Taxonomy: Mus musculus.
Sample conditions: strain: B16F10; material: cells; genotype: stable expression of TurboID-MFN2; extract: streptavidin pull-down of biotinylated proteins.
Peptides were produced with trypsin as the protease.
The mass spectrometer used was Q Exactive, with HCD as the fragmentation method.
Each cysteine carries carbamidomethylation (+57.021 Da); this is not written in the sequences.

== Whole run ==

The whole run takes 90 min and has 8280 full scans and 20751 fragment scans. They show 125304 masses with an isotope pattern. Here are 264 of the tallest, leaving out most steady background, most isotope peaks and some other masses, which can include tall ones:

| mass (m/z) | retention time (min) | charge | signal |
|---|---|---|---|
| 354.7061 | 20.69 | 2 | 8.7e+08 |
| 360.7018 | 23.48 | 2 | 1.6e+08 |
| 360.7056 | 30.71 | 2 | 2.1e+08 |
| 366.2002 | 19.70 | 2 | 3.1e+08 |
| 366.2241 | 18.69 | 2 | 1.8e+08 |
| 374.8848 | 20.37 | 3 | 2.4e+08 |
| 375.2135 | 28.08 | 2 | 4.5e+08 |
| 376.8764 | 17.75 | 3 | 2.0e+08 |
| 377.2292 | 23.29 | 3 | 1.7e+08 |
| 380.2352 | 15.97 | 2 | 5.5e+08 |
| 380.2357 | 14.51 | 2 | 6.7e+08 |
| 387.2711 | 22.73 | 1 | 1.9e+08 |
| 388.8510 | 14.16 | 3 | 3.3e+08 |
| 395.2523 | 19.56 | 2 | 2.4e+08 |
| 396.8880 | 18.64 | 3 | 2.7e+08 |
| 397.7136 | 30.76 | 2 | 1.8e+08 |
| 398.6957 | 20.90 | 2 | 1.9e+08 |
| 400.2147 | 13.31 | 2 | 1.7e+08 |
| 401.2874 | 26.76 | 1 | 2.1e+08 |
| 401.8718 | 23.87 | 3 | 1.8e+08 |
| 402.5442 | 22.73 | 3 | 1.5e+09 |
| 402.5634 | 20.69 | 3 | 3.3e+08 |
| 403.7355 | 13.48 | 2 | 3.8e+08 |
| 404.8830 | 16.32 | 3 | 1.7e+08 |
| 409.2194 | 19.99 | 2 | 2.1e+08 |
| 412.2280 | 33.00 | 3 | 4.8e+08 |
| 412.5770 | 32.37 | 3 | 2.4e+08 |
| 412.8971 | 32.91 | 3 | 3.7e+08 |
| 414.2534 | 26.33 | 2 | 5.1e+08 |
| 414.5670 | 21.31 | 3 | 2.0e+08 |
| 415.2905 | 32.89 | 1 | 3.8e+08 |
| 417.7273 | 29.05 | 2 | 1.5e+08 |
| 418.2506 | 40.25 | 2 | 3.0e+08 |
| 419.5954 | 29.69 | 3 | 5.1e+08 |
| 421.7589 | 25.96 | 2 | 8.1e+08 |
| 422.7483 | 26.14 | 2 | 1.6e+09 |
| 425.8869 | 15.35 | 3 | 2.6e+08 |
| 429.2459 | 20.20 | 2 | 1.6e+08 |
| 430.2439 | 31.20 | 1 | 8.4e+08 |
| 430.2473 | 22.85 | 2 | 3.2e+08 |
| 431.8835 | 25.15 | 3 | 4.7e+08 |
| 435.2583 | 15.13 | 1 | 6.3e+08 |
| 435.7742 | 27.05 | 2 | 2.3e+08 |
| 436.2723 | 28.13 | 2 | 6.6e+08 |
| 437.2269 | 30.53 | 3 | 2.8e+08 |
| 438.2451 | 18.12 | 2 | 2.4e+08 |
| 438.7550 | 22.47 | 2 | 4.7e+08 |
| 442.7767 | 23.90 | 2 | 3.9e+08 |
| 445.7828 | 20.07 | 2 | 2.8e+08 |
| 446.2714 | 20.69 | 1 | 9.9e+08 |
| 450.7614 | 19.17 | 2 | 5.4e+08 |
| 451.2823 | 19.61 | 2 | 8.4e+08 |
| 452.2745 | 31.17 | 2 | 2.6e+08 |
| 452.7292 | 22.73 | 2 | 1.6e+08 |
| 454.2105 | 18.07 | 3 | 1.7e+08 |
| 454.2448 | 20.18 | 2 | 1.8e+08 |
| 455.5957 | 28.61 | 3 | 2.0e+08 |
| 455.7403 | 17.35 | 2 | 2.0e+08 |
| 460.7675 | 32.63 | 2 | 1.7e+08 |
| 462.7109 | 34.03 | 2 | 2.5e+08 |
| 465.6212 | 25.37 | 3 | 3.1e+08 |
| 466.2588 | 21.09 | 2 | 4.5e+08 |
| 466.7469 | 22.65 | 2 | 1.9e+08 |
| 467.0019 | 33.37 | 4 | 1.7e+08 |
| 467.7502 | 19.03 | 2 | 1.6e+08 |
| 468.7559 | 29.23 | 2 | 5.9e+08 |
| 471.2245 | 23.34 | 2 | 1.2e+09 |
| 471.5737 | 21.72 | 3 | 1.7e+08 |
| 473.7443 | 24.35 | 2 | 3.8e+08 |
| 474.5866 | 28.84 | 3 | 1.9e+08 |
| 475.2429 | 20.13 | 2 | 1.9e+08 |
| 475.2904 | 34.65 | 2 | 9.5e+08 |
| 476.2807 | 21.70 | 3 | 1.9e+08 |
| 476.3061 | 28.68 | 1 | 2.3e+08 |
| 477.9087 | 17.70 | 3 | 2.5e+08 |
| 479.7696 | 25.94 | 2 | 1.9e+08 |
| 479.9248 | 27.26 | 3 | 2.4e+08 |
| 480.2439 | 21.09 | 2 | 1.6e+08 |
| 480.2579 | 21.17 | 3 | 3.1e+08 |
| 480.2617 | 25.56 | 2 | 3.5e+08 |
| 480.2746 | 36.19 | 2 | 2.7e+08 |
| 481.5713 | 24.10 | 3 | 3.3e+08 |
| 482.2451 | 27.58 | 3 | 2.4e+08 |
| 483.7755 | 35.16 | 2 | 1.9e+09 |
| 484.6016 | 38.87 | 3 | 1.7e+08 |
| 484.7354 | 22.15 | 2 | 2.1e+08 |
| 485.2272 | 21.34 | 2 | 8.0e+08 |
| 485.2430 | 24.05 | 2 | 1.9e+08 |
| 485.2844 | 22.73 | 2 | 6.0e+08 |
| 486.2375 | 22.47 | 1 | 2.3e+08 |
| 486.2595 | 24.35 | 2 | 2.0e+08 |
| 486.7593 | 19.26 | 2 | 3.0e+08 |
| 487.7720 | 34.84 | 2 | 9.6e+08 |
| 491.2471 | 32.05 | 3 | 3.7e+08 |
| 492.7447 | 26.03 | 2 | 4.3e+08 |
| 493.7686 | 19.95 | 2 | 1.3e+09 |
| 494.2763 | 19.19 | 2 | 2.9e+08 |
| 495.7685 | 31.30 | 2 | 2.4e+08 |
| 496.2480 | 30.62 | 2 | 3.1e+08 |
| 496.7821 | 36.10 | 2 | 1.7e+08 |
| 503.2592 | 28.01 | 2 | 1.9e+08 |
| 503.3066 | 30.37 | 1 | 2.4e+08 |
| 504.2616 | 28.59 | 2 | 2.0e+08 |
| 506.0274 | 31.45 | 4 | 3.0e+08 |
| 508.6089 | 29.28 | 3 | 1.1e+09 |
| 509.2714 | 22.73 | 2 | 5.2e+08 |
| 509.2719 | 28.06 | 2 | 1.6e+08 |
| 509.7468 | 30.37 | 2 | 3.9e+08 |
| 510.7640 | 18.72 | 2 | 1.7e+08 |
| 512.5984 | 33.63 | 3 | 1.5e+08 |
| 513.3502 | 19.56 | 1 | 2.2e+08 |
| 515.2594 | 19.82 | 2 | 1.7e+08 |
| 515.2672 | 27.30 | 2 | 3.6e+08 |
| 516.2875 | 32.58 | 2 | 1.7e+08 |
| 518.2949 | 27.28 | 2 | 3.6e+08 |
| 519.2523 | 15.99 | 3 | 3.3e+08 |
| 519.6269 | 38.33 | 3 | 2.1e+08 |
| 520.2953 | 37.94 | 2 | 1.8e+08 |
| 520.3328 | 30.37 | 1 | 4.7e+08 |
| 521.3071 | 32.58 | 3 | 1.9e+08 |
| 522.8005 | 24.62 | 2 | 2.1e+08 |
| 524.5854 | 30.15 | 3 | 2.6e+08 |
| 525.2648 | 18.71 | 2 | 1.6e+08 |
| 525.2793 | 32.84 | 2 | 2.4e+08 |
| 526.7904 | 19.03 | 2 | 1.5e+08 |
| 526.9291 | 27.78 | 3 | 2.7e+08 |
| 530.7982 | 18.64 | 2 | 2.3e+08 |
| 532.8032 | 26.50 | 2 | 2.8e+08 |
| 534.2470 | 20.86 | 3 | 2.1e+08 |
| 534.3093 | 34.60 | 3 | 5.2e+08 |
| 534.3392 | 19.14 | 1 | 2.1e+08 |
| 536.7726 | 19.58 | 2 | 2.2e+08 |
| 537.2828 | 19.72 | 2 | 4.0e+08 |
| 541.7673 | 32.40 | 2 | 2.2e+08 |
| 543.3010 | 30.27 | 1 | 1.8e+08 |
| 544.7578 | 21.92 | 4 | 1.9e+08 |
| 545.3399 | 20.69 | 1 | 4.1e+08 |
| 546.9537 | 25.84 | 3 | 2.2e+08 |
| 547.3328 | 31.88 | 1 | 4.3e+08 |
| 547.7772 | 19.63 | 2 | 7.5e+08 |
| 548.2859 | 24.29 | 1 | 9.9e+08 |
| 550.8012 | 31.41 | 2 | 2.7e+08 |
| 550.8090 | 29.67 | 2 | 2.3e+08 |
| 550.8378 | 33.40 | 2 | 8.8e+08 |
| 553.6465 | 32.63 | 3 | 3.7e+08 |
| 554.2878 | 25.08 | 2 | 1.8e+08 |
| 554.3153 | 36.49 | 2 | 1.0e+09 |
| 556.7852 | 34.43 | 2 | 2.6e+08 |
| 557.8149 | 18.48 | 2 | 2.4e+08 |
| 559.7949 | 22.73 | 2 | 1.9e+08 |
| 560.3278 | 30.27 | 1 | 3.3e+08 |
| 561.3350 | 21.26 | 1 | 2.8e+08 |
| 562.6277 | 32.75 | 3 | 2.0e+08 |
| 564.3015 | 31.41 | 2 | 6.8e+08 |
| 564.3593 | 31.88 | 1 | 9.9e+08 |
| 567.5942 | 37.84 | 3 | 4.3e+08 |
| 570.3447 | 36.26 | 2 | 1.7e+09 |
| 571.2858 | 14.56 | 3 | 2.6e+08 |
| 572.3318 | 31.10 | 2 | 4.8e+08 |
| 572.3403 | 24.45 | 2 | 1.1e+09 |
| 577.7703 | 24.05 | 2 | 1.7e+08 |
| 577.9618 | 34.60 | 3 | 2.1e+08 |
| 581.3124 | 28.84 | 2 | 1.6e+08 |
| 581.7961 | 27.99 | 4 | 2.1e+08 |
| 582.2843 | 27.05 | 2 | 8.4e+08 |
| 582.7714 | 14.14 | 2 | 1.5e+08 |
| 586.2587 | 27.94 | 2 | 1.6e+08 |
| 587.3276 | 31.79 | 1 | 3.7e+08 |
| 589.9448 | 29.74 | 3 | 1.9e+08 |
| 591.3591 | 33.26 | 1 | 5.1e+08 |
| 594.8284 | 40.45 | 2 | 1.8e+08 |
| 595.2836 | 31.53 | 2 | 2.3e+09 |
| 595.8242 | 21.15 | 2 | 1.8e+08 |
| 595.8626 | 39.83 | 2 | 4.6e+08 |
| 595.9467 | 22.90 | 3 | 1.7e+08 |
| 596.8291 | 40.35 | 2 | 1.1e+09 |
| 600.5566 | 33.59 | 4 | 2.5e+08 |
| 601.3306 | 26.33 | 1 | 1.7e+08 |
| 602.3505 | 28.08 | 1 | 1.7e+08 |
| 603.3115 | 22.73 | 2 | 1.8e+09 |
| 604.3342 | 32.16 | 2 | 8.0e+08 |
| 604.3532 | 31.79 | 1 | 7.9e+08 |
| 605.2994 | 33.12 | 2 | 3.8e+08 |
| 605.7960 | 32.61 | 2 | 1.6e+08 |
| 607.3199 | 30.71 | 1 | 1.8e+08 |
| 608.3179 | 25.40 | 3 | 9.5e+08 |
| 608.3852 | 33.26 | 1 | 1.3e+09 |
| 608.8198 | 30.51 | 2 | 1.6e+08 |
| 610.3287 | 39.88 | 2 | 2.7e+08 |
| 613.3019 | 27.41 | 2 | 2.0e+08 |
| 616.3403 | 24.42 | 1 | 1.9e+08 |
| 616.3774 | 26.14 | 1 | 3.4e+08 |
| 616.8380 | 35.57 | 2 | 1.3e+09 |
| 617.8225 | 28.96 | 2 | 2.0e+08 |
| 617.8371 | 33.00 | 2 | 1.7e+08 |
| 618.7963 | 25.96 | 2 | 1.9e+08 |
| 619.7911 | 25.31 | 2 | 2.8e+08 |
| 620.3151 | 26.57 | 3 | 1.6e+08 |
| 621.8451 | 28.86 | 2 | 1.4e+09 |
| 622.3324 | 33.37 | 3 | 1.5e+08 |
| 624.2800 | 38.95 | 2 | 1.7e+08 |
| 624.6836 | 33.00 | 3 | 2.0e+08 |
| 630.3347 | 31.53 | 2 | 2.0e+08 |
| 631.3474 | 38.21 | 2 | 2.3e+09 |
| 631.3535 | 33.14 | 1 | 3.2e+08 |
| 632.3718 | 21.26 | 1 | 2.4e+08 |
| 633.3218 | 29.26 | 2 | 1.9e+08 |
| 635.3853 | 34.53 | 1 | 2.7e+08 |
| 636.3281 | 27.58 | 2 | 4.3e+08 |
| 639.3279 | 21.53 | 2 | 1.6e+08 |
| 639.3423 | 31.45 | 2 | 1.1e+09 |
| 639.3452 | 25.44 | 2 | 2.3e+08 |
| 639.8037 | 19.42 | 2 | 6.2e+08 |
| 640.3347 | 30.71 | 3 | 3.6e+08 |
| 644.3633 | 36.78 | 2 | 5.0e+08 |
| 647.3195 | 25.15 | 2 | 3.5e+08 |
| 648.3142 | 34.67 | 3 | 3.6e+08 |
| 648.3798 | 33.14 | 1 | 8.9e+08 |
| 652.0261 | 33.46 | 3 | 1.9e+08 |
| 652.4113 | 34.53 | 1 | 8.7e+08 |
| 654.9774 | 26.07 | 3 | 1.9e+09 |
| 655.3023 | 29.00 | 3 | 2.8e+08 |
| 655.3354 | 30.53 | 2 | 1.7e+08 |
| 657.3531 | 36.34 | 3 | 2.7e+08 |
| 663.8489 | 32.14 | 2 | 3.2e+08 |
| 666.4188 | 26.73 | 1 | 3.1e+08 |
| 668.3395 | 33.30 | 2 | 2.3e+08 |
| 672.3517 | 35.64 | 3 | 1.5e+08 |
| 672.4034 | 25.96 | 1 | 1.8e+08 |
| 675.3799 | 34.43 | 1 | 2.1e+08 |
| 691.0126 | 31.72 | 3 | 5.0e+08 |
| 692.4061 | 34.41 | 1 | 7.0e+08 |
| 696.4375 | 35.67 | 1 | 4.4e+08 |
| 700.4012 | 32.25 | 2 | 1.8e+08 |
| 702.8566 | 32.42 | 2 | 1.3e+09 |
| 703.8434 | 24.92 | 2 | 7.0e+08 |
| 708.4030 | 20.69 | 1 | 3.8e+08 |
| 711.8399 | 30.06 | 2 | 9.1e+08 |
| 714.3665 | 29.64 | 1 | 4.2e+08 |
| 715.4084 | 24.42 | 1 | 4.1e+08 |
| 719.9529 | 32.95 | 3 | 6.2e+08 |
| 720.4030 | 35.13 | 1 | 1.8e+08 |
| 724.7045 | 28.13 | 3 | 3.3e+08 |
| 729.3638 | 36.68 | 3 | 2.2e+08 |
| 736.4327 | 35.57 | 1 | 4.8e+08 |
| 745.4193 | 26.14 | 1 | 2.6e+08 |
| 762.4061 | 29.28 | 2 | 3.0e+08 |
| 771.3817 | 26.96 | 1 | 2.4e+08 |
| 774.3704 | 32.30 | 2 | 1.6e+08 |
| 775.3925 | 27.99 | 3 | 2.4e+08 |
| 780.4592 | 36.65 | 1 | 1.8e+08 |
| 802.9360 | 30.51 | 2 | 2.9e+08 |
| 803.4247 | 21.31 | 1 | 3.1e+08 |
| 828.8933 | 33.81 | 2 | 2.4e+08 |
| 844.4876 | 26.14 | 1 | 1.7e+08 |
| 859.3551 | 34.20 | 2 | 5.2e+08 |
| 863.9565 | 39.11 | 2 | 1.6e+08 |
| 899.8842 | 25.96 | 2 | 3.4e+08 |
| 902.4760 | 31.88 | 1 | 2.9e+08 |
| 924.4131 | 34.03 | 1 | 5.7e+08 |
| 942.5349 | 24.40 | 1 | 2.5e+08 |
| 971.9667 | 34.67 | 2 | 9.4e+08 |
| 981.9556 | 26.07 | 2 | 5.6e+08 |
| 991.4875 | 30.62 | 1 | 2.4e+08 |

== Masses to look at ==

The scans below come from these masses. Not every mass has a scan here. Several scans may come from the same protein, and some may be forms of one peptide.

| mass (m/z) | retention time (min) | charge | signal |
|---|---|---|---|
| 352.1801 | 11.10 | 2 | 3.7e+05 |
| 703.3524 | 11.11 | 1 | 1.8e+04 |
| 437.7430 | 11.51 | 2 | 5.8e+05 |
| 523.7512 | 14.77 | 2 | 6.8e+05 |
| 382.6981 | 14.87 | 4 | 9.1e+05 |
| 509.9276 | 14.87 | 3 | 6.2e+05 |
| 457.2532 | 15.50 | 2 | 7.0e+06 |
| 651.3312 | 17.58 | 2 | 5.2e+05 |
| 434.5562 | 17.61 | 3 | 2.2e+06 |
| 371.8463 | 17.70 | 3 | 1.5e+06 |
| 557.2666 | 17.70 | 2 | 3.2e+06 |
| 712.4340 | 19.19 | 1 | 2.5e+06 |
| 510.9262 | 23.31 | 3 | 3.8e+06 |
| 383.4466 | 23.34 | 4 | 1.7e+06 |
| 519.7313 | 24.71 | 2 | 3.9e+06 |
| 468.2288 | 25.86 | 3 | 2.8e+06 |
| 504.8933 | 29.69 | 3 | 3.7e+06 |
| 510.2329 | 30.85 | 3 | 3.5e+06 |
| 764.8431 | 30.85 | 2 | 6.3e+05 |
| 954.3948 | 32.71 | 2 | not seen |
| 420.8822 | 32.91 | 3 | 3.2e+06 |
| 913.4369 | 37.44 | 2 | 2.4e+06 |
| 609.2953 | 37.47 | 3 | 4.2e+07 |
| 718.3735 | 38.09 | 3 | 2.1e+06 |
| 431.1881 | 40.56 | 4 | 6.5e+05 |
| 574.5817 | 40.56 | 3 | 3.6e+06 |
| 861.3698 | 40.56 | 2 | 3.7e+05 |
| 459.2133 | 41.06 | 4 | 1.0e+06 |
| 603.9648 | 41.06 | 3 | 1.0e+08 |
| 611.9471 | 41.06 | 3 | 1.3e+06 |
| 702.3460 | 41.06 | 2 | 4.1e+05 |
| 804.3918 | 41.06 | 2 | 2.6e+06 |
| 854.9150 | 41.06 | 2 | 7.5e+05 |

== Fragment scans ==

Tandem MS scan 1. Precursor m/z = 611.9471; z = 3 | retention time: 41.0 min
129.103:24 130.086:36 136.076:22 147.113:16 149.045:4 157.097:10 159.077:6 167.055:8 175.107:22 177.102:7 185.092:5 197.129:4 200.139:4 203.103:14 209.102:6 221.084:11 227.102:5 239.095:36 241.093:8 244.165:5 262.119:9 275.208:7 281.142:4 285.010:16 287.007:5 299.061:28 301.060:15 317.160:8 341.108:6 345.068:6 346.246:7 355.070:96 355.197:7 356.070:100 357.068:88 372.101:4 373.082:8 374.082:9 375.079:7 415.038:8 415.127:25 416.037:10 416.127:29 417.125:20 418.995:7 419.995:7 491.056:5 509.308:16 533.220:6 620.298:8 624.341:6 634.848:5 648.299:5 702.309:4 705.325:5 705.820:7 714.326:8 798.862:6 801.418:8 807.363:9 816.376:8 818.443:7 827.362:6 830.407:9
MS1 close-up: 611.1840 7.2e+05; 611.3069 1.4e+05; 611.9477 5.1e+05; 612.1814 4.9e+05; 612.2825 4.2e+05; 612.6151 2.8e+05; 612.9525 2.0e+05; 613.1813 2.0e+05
Sequence: TTGFGMIYDSLDYAKK and an aluminium ion in place of three protons (+23.958 Da), position not fixed by the fragments
How sure: good
Fragment assignments: 130.086 (y1-17); 129.103 (y1-18); 175.107 (a2); 136.076 (Imm-Y); 509.308 (y4); 147.113 (y1); 203.103 (b2); 262.119 (int(GFG)); 830.407 (y7-18); 807.363 (y14-18^2); 714.326 (y12^2); 620.298 (y10^2); 816.376 (y14^2); 705.820 (y12-17^2); 346.246 (y3); 275.208 (y2); 705.325 (y12-18^2); 185.092 (b2-18); 648.299 (y5)

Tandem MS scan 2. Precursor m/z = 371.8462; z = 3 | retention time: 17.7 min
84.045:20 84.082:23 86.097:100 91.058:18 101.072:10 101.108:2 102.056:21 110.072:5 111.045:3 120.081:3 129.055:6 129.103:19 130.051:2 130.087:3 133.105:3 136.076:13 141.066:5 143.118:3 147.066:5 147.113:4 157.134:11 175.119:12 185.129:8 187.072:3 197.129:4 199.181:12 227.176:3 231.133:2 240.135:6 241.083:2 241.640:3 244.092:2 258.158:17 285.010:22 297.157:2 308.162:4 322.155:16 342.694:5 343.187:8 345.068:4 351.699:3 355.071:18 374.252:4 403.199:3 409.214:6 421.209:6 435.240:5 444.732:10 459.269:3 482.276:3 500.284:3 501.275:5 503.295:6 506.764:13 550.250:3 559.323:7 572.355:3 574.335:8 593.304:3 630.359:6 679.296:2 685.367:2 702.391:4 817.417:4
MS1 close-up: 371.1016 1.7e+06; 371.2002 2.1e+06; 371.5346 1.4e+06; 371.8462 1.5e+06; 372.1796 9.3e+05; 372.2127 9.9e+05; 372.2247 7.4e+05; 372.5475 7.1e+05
Sequence: KEYEEIM(ox)R
How sure: firm
Fragment assignments: 86.097 (Imm-L/I); 84.082 (Imm-K-17); 102.056 (Imm-E); 84.045 (Imm-E-18); 258.158 (y2-64); 322.155 (y2); 136.076 (Imm-Y); 175.119 (y1); 240.135 (b2-18); 421.209 (b3); 435.240 (y3); 550.250 (b4); 403.199 (b3-18); 500.284 (y4-64); 679.296 (b5); 101.108 (a1)

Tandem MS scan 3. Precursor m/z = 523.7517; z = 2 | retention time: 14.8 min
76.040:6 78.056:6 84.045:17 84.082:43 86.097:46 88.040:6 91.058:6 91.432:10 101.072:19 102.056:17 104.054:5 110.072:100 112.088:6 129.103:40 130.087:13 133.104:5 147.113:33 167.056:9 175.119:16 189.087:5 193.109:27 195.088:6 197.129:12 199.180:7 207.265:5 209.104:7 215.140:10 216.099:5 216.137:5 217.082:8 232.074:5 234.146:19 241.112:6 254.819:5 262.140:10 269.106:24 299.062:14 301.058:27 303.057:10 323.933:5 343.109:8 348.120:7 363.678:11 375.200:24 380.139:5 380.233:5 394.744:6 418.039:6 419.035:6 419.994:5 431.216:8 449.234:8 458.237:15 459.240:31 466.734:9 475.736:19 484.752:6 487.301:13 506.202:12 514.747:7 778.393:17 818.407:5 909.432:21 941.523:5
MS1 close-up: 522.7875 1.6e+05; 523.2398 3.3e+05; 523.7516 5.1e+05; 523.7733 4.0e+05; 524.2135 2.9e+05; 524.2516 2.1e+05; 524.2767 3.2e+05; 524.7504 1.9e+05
Sequence: HMESLSQSK
How sure: fair
Fragment assignments: 110.072 (Imm-H); 86.097 (Imm-L/I); 84.082 (Imm-K-17); 129.103 (y1-18); 147.113 (y1); 269.106 (b2); 909.432 (y8); 101.072 (Imm-Q); 234.146 (y2); 84.045 (Imm-E-18); 778.393 (y7); 102.056 (Imm-E); 130.087 (y1-17); 449.234 (y4); 348.120 (int(MES)); 514.747 (parent-18^2); 241.112 (a2); 380.139 (b3-18); 104.054 (Imm-M); 216.137 (y2-18)

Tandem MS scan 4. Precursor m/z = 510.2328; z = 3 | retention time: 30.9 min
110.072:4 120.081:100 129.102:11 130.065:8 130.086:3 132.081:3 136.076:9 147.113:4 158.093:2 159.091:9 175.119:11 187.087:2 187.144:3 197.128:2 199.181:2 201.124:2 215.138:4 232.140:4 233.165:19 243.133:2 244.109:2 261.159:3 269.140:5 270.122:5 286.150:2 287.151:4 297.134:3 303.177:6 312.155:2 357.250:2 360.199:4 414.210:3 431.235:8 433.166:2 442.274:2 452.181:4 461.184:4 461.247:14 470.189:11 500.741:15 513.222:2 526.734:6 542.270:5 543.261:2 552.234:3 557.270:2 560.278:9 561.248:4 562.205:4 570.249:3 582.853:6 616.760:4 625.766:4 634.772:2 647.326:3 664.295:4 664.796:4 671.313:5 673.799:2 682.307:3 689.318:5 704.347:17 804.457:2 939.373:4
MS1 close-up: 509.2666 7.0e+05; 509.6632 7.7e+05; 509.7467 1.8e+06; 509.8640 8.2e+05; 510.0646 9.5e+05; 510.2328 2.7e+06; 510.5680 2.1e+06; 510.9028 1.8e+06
Sequence: FLESLPEEEQQR with an aluminium ion in place of three protons (+23.958 Da) (unlocalised)
How sure: good
Fragment assignments: 120.081 (Imm-F); 233.165 (a2); 175.119 (y1); 470.189 (y7^2); 560.278 (y4); 431.235 (y3); 303.177 (y2); 526.734 (y8^2); 542.270 (y4-18); 671.313 (y5-18); 689.318 (y5); 461.184 (y7-18^2); 215.138 (int(LE-28)); 939.373 (y7); 625.766 (y10-18^2); 561.248 (y9-18^2); 682.307 (y11-18^2); 414.210 (y3-17); 570.249 (y9^2); 261.159 (b2); 286.150 (y2-17); 243.133 (int(LE)); 201.124 (int(SL)); 158.093 (y1-17); 634.772 (y10^2)

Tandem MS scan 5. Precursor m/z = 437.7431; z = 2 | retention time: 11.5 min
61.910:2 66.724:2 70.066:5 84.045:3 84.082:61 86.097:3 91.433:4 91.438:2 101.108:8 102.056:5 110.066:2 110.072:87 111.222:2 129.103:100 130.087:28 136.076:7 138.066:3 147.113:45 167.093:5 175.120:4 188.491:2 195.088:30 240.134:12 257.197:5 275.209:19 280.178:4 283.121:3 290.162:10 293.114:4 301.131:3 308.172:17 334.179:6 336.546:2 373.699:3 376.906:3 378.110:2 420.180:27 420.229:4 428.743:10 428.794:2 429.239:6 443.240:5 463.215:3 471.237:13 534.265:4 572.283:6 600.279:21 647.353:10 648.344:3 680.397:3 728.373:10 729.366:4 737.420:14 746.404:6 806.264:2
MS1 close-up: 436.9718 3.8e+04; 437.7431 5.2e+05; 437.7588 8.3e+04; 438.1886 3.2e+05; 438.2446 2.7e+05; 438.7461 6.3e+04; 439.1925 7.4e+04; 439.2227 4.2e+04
Sequence: HGLYEKK
How sure: firm
Fragment assignments: 129.103 (y1-18); 110.072 (Imm-H); 84.082 (Imm-K-17); 147.113 (y1); 195.088 (b2); 130.087 (y1-17); 600.279 (b5); 275.209 (y2); 308.172 (b3); 737.420 (y6); 471.237 (b4); 290.162 (b3-18); 428.743 (parent-18^2); 728.373 (b6); 101.108 (Imm-K); 136.076 (Imm-Y); 334.179 (int(GLY)); 572.283 (a5); 257.197 (y2-18); 443.240 (a4); 167.093 (a2); 102.056 (Imm-E); 293.114 (int(YE)); 280.178 (a3); 680.397 (y5); 86.097 (Imm-L/I); 84.045 (Imm-E-18)

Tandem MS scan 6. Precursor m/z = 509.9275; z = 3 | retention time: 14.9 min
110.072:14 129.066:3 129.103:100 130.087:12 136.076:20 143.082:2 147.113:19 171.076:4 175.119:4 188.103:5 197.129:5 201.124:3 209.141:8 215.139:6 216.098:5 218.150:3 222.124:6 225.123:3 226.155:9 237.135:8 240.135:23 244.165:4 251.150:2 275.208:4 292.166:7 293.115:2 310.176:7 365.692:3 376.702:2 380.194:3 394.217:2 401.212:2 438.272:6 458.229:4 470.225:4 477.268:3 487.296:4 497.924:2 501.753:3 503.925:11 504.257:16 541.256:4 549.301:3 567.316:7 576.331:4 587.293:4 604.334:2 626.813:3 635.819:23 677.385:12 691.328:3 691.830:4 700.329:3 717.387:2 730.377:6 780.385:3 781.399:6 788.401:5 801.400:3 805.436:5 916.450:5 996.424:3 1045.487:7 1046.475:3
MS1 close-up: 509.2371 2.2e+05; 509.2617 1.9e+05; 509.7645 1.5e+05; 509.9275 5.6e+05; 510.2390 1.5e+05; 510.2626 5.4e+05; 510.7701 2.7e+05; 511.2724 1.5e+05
Sequence: EKPKEDAYEYKK
How sure: firm
Fragment assignments: 129.103 (y1-18); 240.135 (b2-18); 635.819 (y10^2); 136.076 (Imm-Y); 147.113 (y1); 504.257 (parent-17^3); 130.087 (y1-17); 503.925 (parent-18^3); 567.316 (y4); 1045.487 (y8); 438.272 (y3); 730.377 (y5); 916.450 (y7); 275.208 (y2); 587.293 (y9^2); 470.225 (int(PKED)); 691.830 (b11^2 iso1); 780.385 (b7-18); 626.813 (y10-18^2); 365.692 (y5^2); 549.301 (y4-18); 691.328 (b11^2); 401.212 (y6^2)

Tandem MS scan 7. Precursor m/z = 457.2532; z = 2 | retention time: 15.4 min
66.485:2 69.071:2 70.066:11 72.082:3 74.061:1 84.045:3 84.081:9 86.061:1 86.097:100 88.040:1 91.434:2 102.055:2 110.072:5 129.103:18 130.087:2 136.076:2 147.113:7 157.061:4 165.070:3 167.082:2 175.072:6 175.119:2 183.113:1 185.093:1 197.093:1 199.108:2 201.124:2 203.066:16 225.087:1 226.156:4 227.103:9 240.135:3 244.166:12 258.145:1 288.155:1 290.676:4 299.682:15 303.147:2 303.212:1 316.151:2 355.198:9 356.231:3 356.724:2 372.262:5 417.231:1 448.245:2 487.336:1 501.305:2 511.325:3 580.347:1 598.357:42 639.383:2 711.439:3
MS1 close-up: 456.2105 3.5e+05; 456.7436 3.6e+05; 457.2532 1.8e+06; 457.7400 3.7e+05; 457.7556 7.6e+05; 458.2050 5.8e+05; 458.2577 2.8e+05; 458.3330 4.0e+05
Sequence: SDIPEKPK
How sure: firm
Fragment assignments: 86.097 (Imm-L/I); 598.357 (y5); 129.103 (y1-18); 203.066 (b2); 299.682 (y5^2); 244.166 (y2); 70.066 (Imm-P); 227.103 (int(PE)); 355.198 (int(PEK)); 84.081 (Imm-K-17); 147.113 (y1); 175.072 (a2); 372.262 (y3); 290.676 (y5-18^2); 226.156 (y2-18); 84.045 (Imm-E-18); 711.439 (y6); 240.135 (int(EK-18)); 316.151 (b3); 130.087 (y1-17); 102.055 (Imm-E); 501.305 (y4); 199.108 (int(PE-28)); 448.245 (parent-18^2); 258.145 (int(EK)); 580.347 (y5-18); 288.155 (a3); 88.040 (Imm-D)

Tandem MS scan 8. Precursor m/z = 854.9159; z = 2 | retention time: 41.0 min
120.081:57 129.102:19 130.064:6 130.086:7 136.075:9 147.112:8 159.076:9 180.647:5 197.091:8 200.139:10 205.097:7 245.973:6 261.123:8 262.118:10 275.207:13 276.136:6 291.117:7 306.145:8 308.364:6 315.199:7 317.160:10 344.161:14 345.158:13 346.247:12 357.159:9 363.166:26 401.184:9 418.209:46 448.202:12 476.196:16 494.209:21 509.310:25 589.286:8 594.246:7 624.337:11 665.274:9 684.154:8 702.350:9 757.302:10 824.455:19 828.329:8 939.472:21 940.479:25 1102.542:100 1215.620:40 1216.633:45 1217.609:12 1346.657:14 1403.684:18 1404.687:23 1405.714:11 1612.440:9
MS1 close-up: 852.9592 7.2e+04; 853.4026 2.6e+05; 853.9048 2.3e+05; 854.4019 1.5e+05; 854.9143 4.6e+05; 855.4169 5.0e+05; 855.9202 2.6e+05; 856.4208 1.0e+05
Against scan 1, this peptide measures about 125.00 Da lighter. The two peak together, so the shorter may have broken off the longer in the ion source. The peaks in common include that scan's y1, y2, y3 and y4.
Sequence: TGFGMIYDSLDYAKK
How sure: firm
Fragment assignments: 1102.542 (y9); 120.081 (Imm-F); 1216.633 (y10 iso1); 1215.620 (y10); 363.166 (b4); 509.310 (y4); 1404.687 (y12 iso1); 494.209 (b5); 939.472 (y8); 129.102 (y1-18); 824.455 (y7); 1403.684 (y12); 476.196 (b5-18); 1346.657 (y11); 275.207 (y2); 345.158 (b4-18); 346.247 (y3); 624.337 (y5); 200.139 (int(AK)); 262.118 (int(GFG)); 159.076 (b2); 136.075 (Imm-Y); 702.350 (y12^2); 306.145 (b3); 589.286 (b6-18); 147.112 (y1); 130.086 (y1-17); 205.097 (int(GF))

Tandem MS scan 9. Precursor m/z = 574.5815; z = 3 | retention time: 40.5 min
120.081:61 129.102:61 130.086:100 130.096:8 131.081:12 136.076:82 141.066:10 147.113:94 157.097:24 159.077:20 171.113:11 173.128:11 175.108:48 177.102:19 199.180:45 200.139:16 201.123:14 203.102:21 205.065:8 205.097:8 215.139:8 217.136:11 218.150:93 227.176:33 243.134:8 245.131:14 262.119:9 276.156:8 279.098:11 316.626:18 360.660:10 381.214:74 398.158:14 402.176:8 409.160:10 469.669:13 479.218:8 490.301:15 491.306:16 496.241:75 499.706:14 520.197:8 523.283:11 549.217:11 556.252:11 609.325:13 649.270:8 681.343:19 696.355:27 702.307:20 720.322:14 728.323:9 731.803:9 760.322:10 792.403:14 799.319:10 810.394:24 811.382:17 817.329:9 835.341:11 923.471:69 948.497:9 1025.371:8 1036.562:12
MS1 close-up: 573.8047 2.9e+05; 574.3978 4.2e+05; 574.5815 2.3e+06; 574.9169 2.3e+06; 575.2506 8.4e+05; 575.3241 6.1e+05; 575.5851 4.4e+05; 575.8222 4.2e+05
Relative to scan 1, the neutral mass is about 112.10 Da lighter. Shared peaks include scan 1's b2 and y1. Moved by the same mass, divided by the ion's charge: scan 1's y14^2 to 760.322 (y13^2 here).
Sequence: TTGFGM(ox)IYDSLDYAK + an aluminium ion in place of three protons (+23.958 Da) (site open)
How sure: good
Fragment assignments: 130.086 (y1-17); 147.113 (y1); 218.150 (y2); 136.076 (Imm-Y); 496.241 (y4); 381.214 (y3); 129.102 (y1-18); 120.081 (Imm-F); 175.108 (a2); 696.355 (y6); 203.102 (b2); 159.077 (int(TG)); 177.102 (int(GF-28)); 200.139 (y2-18); 499.706 (y8^2); 201.123 (y2-17); 609.325 (y5); 131.081 (int(TG-28)); 279.098 (int(DY)); 835.341 (y7); 556.252 (y9^2); 141.066 (int(TG-18)); 760.322 (y13^2); 262.119 (int(GFG)); 817.329 (y7-18); 728.323 (y13-64^2); 649.270 (y11-18^2); 205.097 (int(GF)); 205.065 (int(GM(ox))); 479.218 (y4-17)

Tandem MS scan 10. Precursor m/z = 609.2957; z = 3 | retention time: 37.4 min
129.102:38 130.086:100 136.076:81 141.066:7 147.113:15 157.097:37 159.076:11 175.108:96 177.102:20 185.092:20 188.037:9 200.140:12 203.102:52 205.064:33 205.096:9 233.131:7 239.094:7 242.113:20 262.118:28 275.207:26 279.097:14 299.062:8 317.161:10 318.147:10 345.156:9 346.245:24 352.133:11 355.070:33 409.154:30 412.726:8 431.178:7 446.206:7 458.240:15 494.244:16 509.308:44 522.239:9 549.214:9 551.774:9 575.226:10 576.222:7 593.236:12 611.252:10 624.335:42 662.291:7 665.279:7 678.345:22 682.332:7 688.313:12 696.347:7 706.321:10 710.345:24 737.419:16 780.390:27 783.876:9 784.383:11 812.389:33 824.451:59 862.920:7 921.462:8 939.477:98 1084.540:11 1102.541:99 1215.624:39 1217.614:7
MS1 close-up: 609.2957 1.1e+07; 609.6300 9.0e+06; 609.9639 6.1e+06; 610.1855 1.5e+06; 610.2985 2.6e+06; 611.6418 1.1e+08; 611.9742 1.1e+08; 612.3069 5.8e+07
Compared with scan 1, this peptide measures about 7.95 Da lighter. Shared peaks include scan 1's b2, y1, y2, y3 and y4. Moved by the same mass, divided by the ion's charge: that scan's y12^2 to 710.345, y14^2 to 812.389.
Sequence: TTGFGM(ox)IYDSLDYAKK
How sure: firm
Fragment assignments: 130.086 (y1-17); 1102.541 (y9); 939.477 (y8); 175.108 (a2); 136.076 (Imm-Y); 824.451 (y7); 203.102 (b2); 509.308 (y4); 624.335 (y5); 1215.624 (y10); 129.102 (y1-18); 812.389 (y14^2); 205.064 (int(GM(ox))); 409.154 (int(GFGM(ox))); 262.118 (int(GFG)); 780.390 (y14-64^2); 275.207 (y2); 346.245 (y3); 710.345 (y12^2); 678.345 (y12-64^2); 185.092 (b2-18); 242.113 (b3-18); 177.102 (int(GF-28)); 737.419 (y6); 147.113 (y1); 279.097 (int(YD)); 200.140 (int(AK)); 593.236 (b6-18); 159.076 (int(TG)); 352.133 (int(FGM(ox))); 784.383 (y13^2 iso1); 1084.540 (y9-18); 318.147 (int(GM(ox)I)); 611.252 (b6); 706.321 (b7-18); 205.096 (int(GF)); 551.774 (y9^2); 783.876 (y13^2); 921.462 (y8-18); 412.726 (y7^2); 431.178 (int(DSLD)); 862.920 (y15^2); 446.206 (b5-18); 141.066 (int(TG-18))

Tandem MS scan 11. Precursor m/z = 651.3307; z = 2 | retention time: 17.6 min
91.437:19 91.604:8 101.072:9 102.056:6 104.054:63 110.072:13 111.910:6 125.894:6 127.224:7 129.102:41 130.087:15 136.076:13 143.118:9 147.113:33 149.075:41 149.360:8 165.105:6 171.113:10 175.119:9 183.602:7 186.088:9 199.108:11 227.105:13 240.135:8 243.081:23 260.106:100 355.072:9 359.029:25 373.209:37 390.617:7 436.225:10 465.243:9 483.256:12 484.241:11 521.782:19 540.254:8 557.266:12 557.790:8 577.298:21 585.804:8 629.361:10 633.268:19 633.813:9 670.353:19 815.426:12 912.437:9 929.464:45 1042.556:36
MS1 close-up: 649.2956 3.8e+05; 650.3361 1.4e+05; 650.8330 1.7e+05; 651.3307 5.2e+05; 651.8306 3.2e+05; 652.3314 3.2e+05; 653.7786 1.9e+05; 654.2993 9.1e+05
Sequence: MQINDAKQPEK
How sure: firm
Fragment assignments: 260.106 (b2); 104.054 (Imm-M); 929.464 (b8); 129.102 (y1-18); 373.209 (y3); 1042.556 (y9); 147.113 (y1); 243.081 (b2-17); 577.298 (y10-17^2); 521.782 (y9^2); 130.087 (y1-17); 227.105 (int(PE)); 483.256 (y4-18); 815.426 (y7); 484.241 (y4-17); 199.108 (int(PE-28)); 629.361 (y5); 465.243 (y8^2); 912.437 (b8-17); 101.072 (Imm-Q); 585.804 (y10^2); 102.056 (Imm-E)

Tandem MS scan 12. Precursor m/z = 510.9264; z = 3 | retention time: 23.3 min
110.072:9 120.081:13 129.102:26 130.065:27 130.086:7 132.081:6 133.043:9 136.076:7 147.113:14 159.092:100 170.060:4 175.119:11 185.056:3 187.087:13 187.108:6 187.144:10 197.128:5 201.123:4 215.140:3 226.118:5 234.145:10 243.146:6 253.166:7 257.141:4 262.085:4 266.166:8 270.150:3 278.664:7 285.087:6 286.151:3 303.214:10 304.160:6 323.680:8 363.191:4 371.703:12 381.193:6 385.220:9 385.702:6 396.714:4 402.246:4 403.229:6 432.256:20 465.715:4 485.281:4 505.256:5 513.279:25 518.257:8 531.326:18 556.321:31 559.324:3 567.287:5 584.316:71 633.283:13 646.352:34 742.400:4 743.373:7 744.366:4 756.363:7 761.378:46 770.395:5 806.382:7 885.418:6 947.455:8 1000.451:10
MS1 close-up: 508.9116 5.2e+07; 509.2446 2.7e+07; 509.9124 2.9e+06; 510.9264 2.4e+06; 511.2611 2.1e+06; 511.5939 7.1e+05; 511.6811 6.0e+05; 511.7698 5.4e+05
Sequence: IRDQAWDDVERK
How sure: firm
Fragment assignments: 159.092 (Imm-W); 584.316 (b5); 761.378 (y6); 646.352 (y5); 556.321 (a5); 129.102 (y1-18); 513.279 (b4); 432.256 (y3); 531.326 (y4); 147.113 (y1); 303.214 (y2); 1000.451 (b8); 385.220 (b3); 947.455 (y7); 266.166 (y4^2); 323.680 (y5^2); 743.373 (y6-18); 130.086 (y1-17); 253.166 (b2-17); 885.418 (b7); 381.193 (y6^2); 385.702 (b6^2); 567.287 (b5-17); 505.256 (parent-17^3); 770.395 (b6); 485.281 (a4); 257.141 (b4^2); 742.400 (a6); 465.715 (y7-17^2); 286.151 (int(ER))

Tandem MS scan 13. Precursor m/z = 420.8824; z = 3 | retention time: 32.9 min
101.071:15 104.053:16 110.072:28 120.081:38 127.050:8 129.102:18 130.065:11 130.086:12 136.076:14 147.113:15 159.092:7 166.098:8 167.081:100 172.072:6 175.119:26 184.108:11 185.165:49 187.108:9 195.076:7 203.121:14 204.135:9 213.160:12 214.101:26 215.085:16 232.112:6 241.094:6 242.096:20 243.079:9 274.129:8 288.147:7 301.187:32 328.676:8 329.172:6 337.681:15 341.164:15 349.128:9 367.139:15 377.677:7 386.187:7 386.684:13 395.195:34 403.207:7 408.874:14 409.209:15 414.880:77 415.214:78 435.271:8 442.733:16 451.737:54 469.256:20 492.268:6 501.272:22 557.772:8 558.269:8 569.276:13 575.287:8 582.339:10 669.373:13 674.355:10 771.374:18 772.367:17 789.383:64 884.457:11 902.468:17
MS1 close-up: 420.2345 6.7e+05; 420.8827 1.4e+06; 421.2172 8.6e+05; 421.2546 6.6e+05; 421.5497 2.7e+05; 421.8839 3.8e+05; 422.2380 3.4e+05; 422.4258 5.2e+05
Sequence: unidentified

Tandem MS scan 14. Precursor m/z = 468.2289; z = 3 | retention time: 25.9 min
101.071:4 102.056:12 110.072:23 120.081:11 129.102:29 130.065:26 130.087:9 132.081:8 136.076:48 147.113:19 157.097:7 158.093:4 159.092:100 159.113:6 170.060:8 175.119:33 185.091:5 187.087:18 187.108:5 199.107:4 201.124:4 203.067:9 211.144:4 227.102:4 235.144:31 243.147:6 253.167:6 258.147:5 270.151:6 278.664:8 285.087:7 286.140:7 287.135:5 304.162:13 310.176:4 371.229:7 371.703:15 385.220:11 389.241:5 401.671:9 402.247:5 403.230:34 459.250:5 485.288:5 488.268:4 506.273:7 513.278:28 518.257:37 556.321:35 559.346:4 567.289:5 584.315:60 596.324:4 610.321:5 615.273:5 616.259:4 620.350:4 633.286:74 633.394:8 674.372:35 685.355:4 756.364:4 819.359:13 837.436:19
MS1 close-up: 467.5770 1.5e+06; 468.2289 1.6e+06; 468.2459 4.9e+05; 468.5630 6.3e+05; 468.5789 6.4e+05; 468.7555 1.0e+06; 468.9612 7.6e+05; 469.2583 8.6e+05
Relative to scan 12, the neutral mass is about 128.09 Da lighter. The peaks in common include that scan's b3, b4 and b5. Moved by the same mass: that scan's y2 to 175.119 (y1 here), y3 to 304.162 (y2 here), y4 to 403.230 (y3 here), y5 to 518.257 (y4 here), y6 to 633.286 (y5 here).
Sequence: IRDQAWDDVER
How sure: firm
Fragment assignments: 159.092 (Imm-W); 633.286 (y5); 584.315 (b5); 518.257 (y4); 556.321 (a5); 403.230 (y3); 175.119 (y1); 513.278 (b4); 819.359 (y6); 304.162 (y2); 102.056 (Imm-E); 385.220 (b3); 401.671 (y6-17^2); 253.167 (b2-17); 287.135 (y2-17); 567.289 (b5-17); 615.273 (y5-18); 101.071 (Imm-Q); 158.093 (y1-17); 616.259 (y5-17)

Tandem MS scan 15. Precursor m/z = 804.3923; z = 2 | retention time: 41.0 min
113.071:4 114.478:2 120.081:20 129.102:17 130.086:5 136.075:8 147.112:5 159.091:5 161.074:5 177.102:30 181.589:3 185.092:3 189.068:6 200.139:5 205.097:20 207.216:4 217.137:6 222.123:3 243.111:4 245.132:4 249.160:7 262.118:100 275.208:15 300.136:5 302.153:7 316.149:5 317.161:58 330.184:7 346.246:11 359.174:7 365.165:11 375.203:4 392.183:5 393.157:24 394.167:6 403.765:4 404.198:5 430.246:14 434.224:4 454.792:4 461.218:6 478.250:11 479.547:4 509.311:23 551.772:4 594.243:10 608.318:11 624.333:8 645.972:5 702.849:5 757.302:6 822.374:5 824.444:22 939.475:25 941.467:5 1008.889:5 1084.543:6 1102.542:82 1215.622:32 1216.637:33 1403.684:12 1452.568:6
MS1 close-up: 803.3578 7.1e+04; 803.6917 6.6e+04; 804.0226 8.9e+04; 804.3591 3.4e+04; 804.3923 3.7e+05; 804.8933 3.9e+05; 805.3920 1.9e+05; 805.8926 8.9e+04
Compared with scan 8, this peptide measures about 101.05 Da lighter. The two peak together, so the shorter may have broken off the longer in the ion source. Recurring here: that scan's y3, y4, y5, y7, y8, y9, y10 and y12. Shifted by that mass: that scan's b3 to 205.097 (b2 here), b4 to 262.118 (b3 here), b5 to 393.157 (b4 here).
Sequence: GFGMIYDSLDYAKK
How sure: firm
Fragment assignments: 262.118 (b3); 1102.542 (y9); 1215.622 (y10); 177.102 (a2); 939.475 (y8); 393.157 (b4); 509.311 (y4); 824.444 (y7); 120.081 (Imm-F); 205.097 (b2); 129.102 (y1-18); 275.208 (y2); 1403.684 (y12); 346.246 (y3); 608.318 (y10^2); 365.165 (a4); 136.075 (Imm-Y); 624.333 (y5); 302.153 (int(GMI)); 1084.543 (y9-18); 189.068 (int(GM)); 217.137 (int(MI-28)); 200.139 (int(AK)); 161.074 (int(GM-28)); 316.149 (int(DSL)); 130.086 (y1-17); 147.112 (y1); 392.183 (int(IYD)); 551.772 (y9^2); 245.132 (int(MI))

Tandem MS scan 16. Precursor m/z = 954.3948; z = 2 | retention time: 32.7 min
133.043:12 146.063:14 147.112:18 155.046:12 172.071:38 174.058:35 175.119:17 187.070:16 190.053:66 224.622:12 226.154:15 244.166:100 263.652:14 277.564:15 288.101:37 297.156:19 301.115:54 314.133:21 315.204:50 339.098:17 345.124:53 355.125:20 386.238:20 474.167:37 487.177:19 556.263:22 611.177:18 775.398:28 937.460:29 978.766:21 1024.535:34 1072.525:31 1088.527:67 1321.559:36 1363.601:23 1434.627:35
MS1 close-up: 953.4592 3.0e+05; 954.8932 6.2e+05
Sequence: (ac)-MNGEADCPTDLEM(ox)AAPK
How sure: firm
Fragment assignments: 244.166 (y2); 1088.527 (y10); 301.115 (int(NGE)); 345.124 (b3); 315.204 (y3); 172.071 (int(NG)); 288.101 (b2); 474.167 (b4); 1434.627 (y13); 174.058 (b1); 1024.535 (y10-64); 775.398 (y7); 1363.601 (y12); 556.263 (int(PTDLE)); 314.133 (int(PTD)); 386.238 (y4); 147.112 (y1); 187.070 (int(GE)); 226.154 (y2-18); 146.063 (a1); 133.043 (Imm-C(cam))

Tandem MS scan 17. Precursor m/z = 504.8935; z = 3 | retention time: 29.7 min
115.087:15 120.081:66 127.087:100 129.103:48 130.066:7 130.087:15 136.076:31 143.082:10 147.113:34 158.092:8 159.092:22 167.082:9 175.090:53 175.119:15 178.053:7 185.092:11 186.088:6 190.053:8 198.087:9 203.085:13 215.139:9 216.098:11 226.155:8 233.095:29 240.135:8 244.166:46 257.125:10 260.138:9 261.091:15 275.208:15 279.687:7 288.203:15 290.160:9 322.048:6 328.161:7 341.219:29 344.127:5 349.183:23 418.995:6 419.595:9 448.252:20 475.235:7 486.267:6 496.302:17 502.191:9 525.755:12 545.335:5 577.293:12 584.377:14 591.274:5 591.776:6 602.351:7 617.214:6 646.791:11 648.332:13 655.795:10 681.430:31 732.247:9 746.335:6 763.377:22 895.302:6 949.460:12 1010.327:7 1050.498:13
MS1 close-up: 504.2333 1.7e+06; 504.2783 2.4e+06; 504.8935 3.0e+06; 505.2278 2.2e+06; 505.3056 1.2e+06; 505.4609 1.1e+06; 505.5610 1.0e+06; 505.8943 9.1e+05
Sequence: AMEMTWNNMEKK
How sure: firm
Fragment assignments: 175.090 (a2); 129.103 (y1-18); 147.113 (y1); 159.092 (Imm-W); 763.377 (y6); 130.087 (y1-17); 275.208 (y2); 1050.498 (y8); 203.085 (b2); 525.755 (y8^2); 949.460 (y7); 646.791 (y10-18^2); 655.795 (y10^2); 475.235 (y7^2); 591.776 (y9^2 iso1); 591.274 (y9^2)

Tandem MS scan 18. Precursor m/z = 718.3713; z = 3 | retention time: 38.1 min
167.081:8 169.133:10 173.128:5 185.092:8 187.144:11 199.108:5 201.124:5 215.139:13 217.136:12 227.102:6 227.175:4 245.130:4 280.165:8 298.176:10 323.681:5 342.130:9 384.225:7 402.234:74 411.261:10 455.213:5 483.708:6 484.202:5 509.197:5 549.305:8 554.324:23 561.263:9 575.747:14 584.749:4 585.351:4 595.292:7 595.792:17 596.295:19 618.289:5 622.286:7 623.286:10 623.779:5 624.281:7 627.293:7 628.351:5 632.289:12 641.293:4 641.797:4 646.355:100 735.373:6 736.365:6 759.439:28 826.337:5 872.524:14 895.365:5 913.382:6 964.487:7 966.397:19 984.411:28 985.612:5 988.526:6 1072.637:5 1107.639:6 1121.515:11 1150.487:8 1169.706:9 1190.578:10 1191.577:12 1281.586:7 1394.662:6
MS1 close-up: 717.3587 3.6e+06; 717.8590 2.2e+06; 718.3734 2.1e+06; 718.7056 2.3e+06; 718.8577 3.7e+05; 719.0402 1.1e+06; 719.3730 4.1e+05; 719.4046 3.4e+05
Sequence: TSNSQHGNSAPSLLIPFPGTK
How sure: firm
Fragment assignments: 646.355 (y6); 402.234 (y4); 984.411 (b10); 759.439 (y7); 966.397 (b10-18); 575.747 (b12-18^2); 872.524 (y8); 632.289 (b13-18^2); 411.261 (int(PSLL)); 298.176 (int(PSL)); 1169.706 (y11); 280.165 (int(PSL-18)); 167.081 (int(PS-18)); 549.305 (y5); 185.092 (int(PS)); 1150.487 (b12-18); 1281.586 (b13); 384.225 (y4-18); 1394.662 (b14); 913.382 (b9); 483.708 (b10-18^2); 323.681 (y6^2); 628.351 (y6-18); 895.365 (b9-18); 1072.637 (y10); 201.124 (int(SL)); 173.128 (int(SL-28)); 985.612 (y9); 826.337 (b8); 484.202 (b10-17^2); 641.797 (b13^2 iso1); 227.175 (int(LL)); 245.130 (int(PF)); 641.293 (b13^2); 584.749 (b12^2); 585.351 (y11^2)

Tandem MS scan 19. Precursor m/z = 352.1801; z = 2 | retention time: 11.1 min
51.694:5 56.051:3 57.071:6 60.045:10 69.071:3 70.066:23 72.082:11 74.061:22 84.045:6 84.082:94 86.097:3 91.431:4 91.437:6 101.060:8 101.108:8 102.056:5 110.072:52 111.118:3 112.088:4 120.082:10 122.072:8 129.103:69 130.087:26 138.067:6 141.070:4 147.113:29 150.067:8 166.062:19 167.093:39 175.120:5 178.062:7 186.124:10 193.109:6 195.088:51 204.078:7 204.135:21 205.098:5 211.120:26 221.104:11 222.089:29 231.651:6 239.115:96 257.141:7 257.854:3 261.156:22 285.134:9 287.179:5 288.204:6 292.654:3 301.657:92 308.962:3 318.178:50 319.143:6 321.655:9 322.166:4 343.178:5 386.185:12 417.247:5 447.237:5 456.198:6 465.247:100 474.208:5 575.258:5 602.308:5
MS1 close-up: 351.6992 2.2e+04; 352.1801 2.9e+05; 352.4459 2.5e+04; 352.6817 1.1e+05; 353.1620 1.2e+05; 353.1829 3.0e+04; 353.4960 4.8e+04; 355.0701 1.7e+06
Sequence: THFGGGK
How sure: firm
Fragment assignments: 465.247 (y5); 239.115 (b2); 84.082 (Imm-K-17); 301.657 (y6^2); 129.103 (y1-18); 110.072 (Imm-H); 318.178 (y4); 147.113 (y1); 130.087 (y1-17); 211.120 (a2); 74.061 (a1); 261.156 (y3); 204.135 (y2); 386.185 (b3); 221.104 (b2-18); 120.082 (Imm-F); 186.124 (y2-18); 285.134 (int(HF)); 101.108 (Imm-K); 257.141 (int(HF-28)); 319.143 (int(FGGG)); 205.098 (int(FG)); 602.308 (y6); 343.178 (parent-18^2)

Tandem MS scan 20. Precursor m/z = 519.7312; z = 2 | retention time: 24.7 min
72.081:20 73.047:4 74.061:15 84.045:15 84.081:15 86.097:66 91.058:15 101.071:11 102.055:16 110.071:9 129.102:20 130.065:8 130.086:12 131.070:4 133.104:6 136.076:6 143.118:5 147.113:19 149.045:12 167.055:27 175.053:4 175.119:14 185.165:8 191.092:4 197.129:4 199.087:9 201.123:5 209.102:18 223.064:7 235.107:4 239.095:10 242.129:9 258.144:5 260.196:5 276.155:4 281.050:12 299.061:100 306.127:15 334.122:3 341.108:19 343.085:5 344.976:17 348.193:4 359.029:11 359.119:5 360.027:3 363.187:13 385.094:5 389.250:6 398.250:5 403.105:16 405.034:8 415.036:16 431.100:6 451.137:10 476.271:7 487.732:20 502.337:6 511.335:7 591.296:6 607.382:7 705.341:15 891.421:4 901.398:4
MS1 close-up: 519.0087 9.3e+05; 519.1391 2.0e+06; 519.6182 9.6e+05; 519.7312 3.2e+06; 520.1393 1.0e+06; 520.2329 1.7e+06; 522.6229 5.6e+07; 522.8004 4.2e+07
Sequence: M(ox)WNDLSEK
How sure: firm
Fragment assignments: 86.097 (Imm-L/I); 487.732 (parent-64^2); 129.102 (y1-18); 147.113 (y1); 102.055 (Imm-E); 84.045 (Imm-E-18); 705.341 (y6); 306.127 (a2); 84.081 (Imm-K-17); 363.187 (y3); 130.086 (y1-17); 476.271 (y4); 591.296 (y5); 258.144 (y2-18); 891.421 (y7); 276.155 (y2); 334.122 (b2)

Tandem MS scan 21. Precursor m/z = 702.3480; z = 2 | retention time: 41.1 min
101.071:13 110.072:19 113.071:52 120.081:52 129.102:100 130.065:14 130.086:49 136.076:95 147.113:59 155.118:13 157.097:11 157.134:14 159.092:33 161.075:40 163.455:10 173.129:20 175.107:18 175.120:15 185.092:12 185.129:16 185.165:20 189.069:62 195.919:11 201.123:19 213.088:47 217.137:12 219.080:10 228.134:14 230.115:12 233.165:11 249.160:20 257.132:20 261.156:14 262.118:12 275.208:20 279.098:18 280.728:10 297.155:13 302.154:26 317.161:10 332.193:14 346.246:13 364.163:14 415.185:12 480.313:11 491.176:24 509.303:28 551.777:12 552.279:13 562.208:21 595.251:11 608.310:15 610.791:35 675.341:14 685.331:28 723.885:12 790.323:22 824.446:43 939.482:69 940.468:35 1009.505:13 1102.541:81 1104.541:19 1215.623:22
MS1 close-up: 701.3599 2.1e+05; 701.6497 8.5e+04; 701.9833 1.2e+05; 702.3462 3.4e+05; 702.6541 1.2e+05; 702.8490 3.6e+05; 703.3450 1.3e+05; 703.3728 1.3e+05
Against scan 15, this peptide measures about 204.09 Da lighter. The two peak together, so the shorter may have broken off the longer in the ion source. The peaks in common include scan 15's y3, y4, y7, y8, y9, y9^2, y10 and y10^2. Shifted by that mass: scan 15's b4 to 189.069 (b2 here).
Sequence: GMIYDSLDYAKK
How sure: firm
Fragment assignments: 129.102 (y1-18); 136.076 (Imm-Y); 1102.541 (y9); 939.482 (y8); 189.069 (b2); 147.113 (y1); 130.086 (y1-17); 824.446 (y7); 161.075 (a2); 509.303 (y4); 302.154 (b3); 1215.623 (y10); 275.208 (y2); 608.310 (y10^2); 346.246 (y3); 552.279 (y9^2 iso1); 551.777 (y9^2)

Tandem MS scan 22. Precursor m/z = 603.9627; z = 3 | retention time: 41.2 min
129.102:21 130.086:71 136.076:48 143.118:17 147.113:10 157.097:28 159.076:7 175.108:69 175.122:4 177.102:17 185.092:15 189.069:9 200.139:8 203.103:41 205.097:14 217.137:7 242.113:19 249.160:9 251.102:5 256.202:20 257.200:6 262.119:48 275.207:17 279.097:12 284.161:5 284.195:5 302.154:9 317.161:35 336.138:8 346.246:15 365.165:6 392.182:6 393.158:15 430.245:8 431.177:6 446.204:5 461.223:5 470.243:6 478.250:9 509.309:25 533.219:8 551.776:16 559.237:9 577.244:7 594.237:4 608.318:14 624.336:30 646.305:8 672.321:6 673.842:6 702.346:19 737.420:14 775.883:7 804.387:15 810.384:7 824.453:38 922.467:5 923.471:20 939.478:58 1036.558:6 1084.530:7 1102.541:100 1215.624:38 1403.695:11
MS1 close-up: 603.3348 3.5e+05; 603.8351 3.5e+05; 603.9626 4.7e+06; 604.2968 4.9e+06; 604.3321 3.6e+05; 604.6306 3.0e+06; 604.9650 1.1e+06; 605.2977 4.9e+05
Compared with scan 10, the neutral mass is about 16.00 Da lighter. Shared peaks include scan 10's y4, y5, y6, y7, y8, y9, y9^2 and y10. Shifted by that mass, divided by the ion's charge: scan 10's y12^2 to 702.346, y13^2 to 775.883, y14^2 to 804.387.
Sequence: TTGFGMIYDSLDYAKK
How sure: firm
Fragment assignments: 1102.541 (y9); 130.086 (y1-17); 175.108 (a2); 939.478 (y8); 262.119 (int(GFG)); 136.076 (Imm-Y); 203.103 (b2); 824.453 (y7); 1215.624 (y10); 624.336 (y5); 509.309 (y4); 129.102 (y1-18); 702.346 (y12^2); 242.113 (b3-18); 177.102 (int(GF-28)); 275.207 (y2); 551.776 (y9^2); 393.158 (int(GFGM)); 346.246 (y3); 185.092 (b2-18); 804.387 (y14^2); 608.318 (y10^2); 737.420 (y6); 205.097 (int(GF)); 279.097 (int(YD)); 1403.695 (y12); 147.113 (y1); 302.154 (int(GMI)); 189.069 (int(GM)); 336.138 (int(FGM)); 200.139 (int(AK)); 577.244 (b6-18); 159.076 (int(TG)); 1084.530 (y9-18); 775.883 (y13^2); 392.182 (int(IYD)); 431.177 (int(DSLD)); 673.842 (y11^2); 470.243 (y8^2); 446.204 (b5-18); 251.102 (int(YD-28))

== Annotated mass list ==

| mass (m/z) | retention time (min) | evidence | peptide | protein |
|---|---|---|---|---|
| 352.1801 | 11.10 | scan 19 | THFGGGK | Rps24 |
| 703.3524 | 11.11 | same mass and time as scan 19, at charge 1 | THFGGGK | Rps24 |
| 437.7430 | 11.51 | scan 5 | HGLYEKK | Rps24 |
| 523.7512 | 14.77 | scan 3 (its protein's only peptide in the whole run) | HMESLSQSK (uncertain) | Edc3, if the peptide is right (rests on one peptide) |
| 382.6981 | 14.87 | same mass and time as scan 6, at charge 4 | EKPKEDAYEYKK | Mphosph10 |
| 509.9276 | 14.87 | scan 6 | EKPKEDAYEYKK | Mphosph10 |
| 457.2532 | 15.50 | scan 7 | SDIPEKPK | Ubtf |
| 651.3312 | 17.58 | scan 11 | MQINDAKQPEK | Mphosph10 |
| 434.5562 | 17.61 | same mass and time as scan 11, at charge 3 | MQINDAKQPEK | Mphosph10 |
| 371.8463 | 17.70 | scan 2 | KEYEEIM(ox)R | Ubtf |
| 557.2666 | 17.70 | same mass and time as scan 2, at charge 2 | KEYEEIM(ox)R | Ubtf |
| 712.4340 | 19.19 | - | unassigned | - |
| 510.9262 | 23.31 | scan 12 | IRDQAWDDVERK | Mphosph10 |
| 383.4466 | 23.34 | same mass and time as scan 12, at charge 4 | IRDQAWDDVERK | Mphosph10 |
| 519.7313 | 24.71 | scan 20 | M(ox)WNDLSEK | a variant or close relative of Ubtf |
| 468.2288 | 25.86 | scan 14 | IRDQAWDDVER | Mphosph10 |
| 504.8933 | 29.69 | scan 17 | AMEMTWNNMEKK | Ubtf |
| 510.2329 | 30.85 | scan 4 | FLESLPEEEQQR, carrying an aluminium ion in place of three protons (+23.958 Da) at an undetermined site | Ubtf |
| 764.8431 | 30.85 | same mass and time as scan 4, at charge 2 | FLESLPEEEQQR and an aluminium ion in place of three protons (+23.958 Da), position not fixed by the fragments | Ubtf |
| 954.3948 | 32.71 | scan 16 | (ac)-MNGEADCPTDLEM(ox)AAPK | Ubtf |
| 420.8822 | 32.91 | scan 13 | unassigned | - |
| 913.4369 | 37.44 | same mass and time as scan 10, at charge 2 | TTGFGM(ox)IYDSLDYAKK | Rps24 |
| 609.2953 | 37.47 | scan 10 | TTGFGM(ox)IYDSLDYAKK | Rps24 |
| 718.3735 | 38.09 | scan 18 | TSNSQHGNSAPSLLIPFPGTK | Synrg |
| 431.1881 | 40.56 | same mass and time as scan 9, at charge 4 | TTGFGM(ox)IYDSLDYAK, carrying an aluminium ion in place of three protons (+23.958 Da) at an undetermined site | Rps24 |
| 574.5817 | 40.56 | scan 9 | TTGFGM(ox)IYDSLDYAK, carrying an aluminium ion in place of three protons (+23.958 Da) at an undetermined site | Rps24 |
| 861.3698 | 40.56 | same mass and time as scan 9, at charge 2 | TTGFGM(ox)IYDSLDYAK and an aluminium ion in place of three protons (+23.958 Da), position not fixed by the fragments | Rps24 |
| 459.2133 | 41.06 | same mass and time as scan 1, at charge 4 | TTGFGMIYDSLDYAKK, carrying an aluminium ion in place of three protons (+23.958 Da) at an undetermined site | Rps24 |
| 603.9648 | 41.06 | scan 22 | TTGFGMIYDSLDYAKK | Rps24 |
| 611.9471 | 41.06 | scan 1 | TTGFGMIYDSLDYAKK + an aluminium ion in place of three protons (+23.958 Da) (site open) | Rps24 |
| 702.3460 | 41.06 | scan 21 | GMIYDSLDYAKK | Rps24 |
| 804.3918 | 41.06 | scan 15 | GFGMIYDSLDYAKK | Rps24 |
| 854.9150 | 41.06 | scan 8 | TGFGMIYDSLDYAKK | Rps24 |

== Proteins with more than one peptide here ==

- Scans 1, 5, 8, 9, 10, 15, 19, 21 and 22: 7 peptides of Small ribosomal subunit protein eS24 (Rps24, P62849). These scans cover residues 62-84 and 94-100 of its 133 residues.
- Scans 2, 4, 7, 16, 17 and 20: 6 peptides of Nucleolar transcription factor 1 (Ubtf, P25976) or of its close relatives.
- Scans 6, 11, 12 and 14: 4 peptides of U3 small nucleolar ribonucleoprotein protein MPP10 (Mphosph10, Q810V0). These scans cover residues 434-457 and 656-666 of its 681 residues.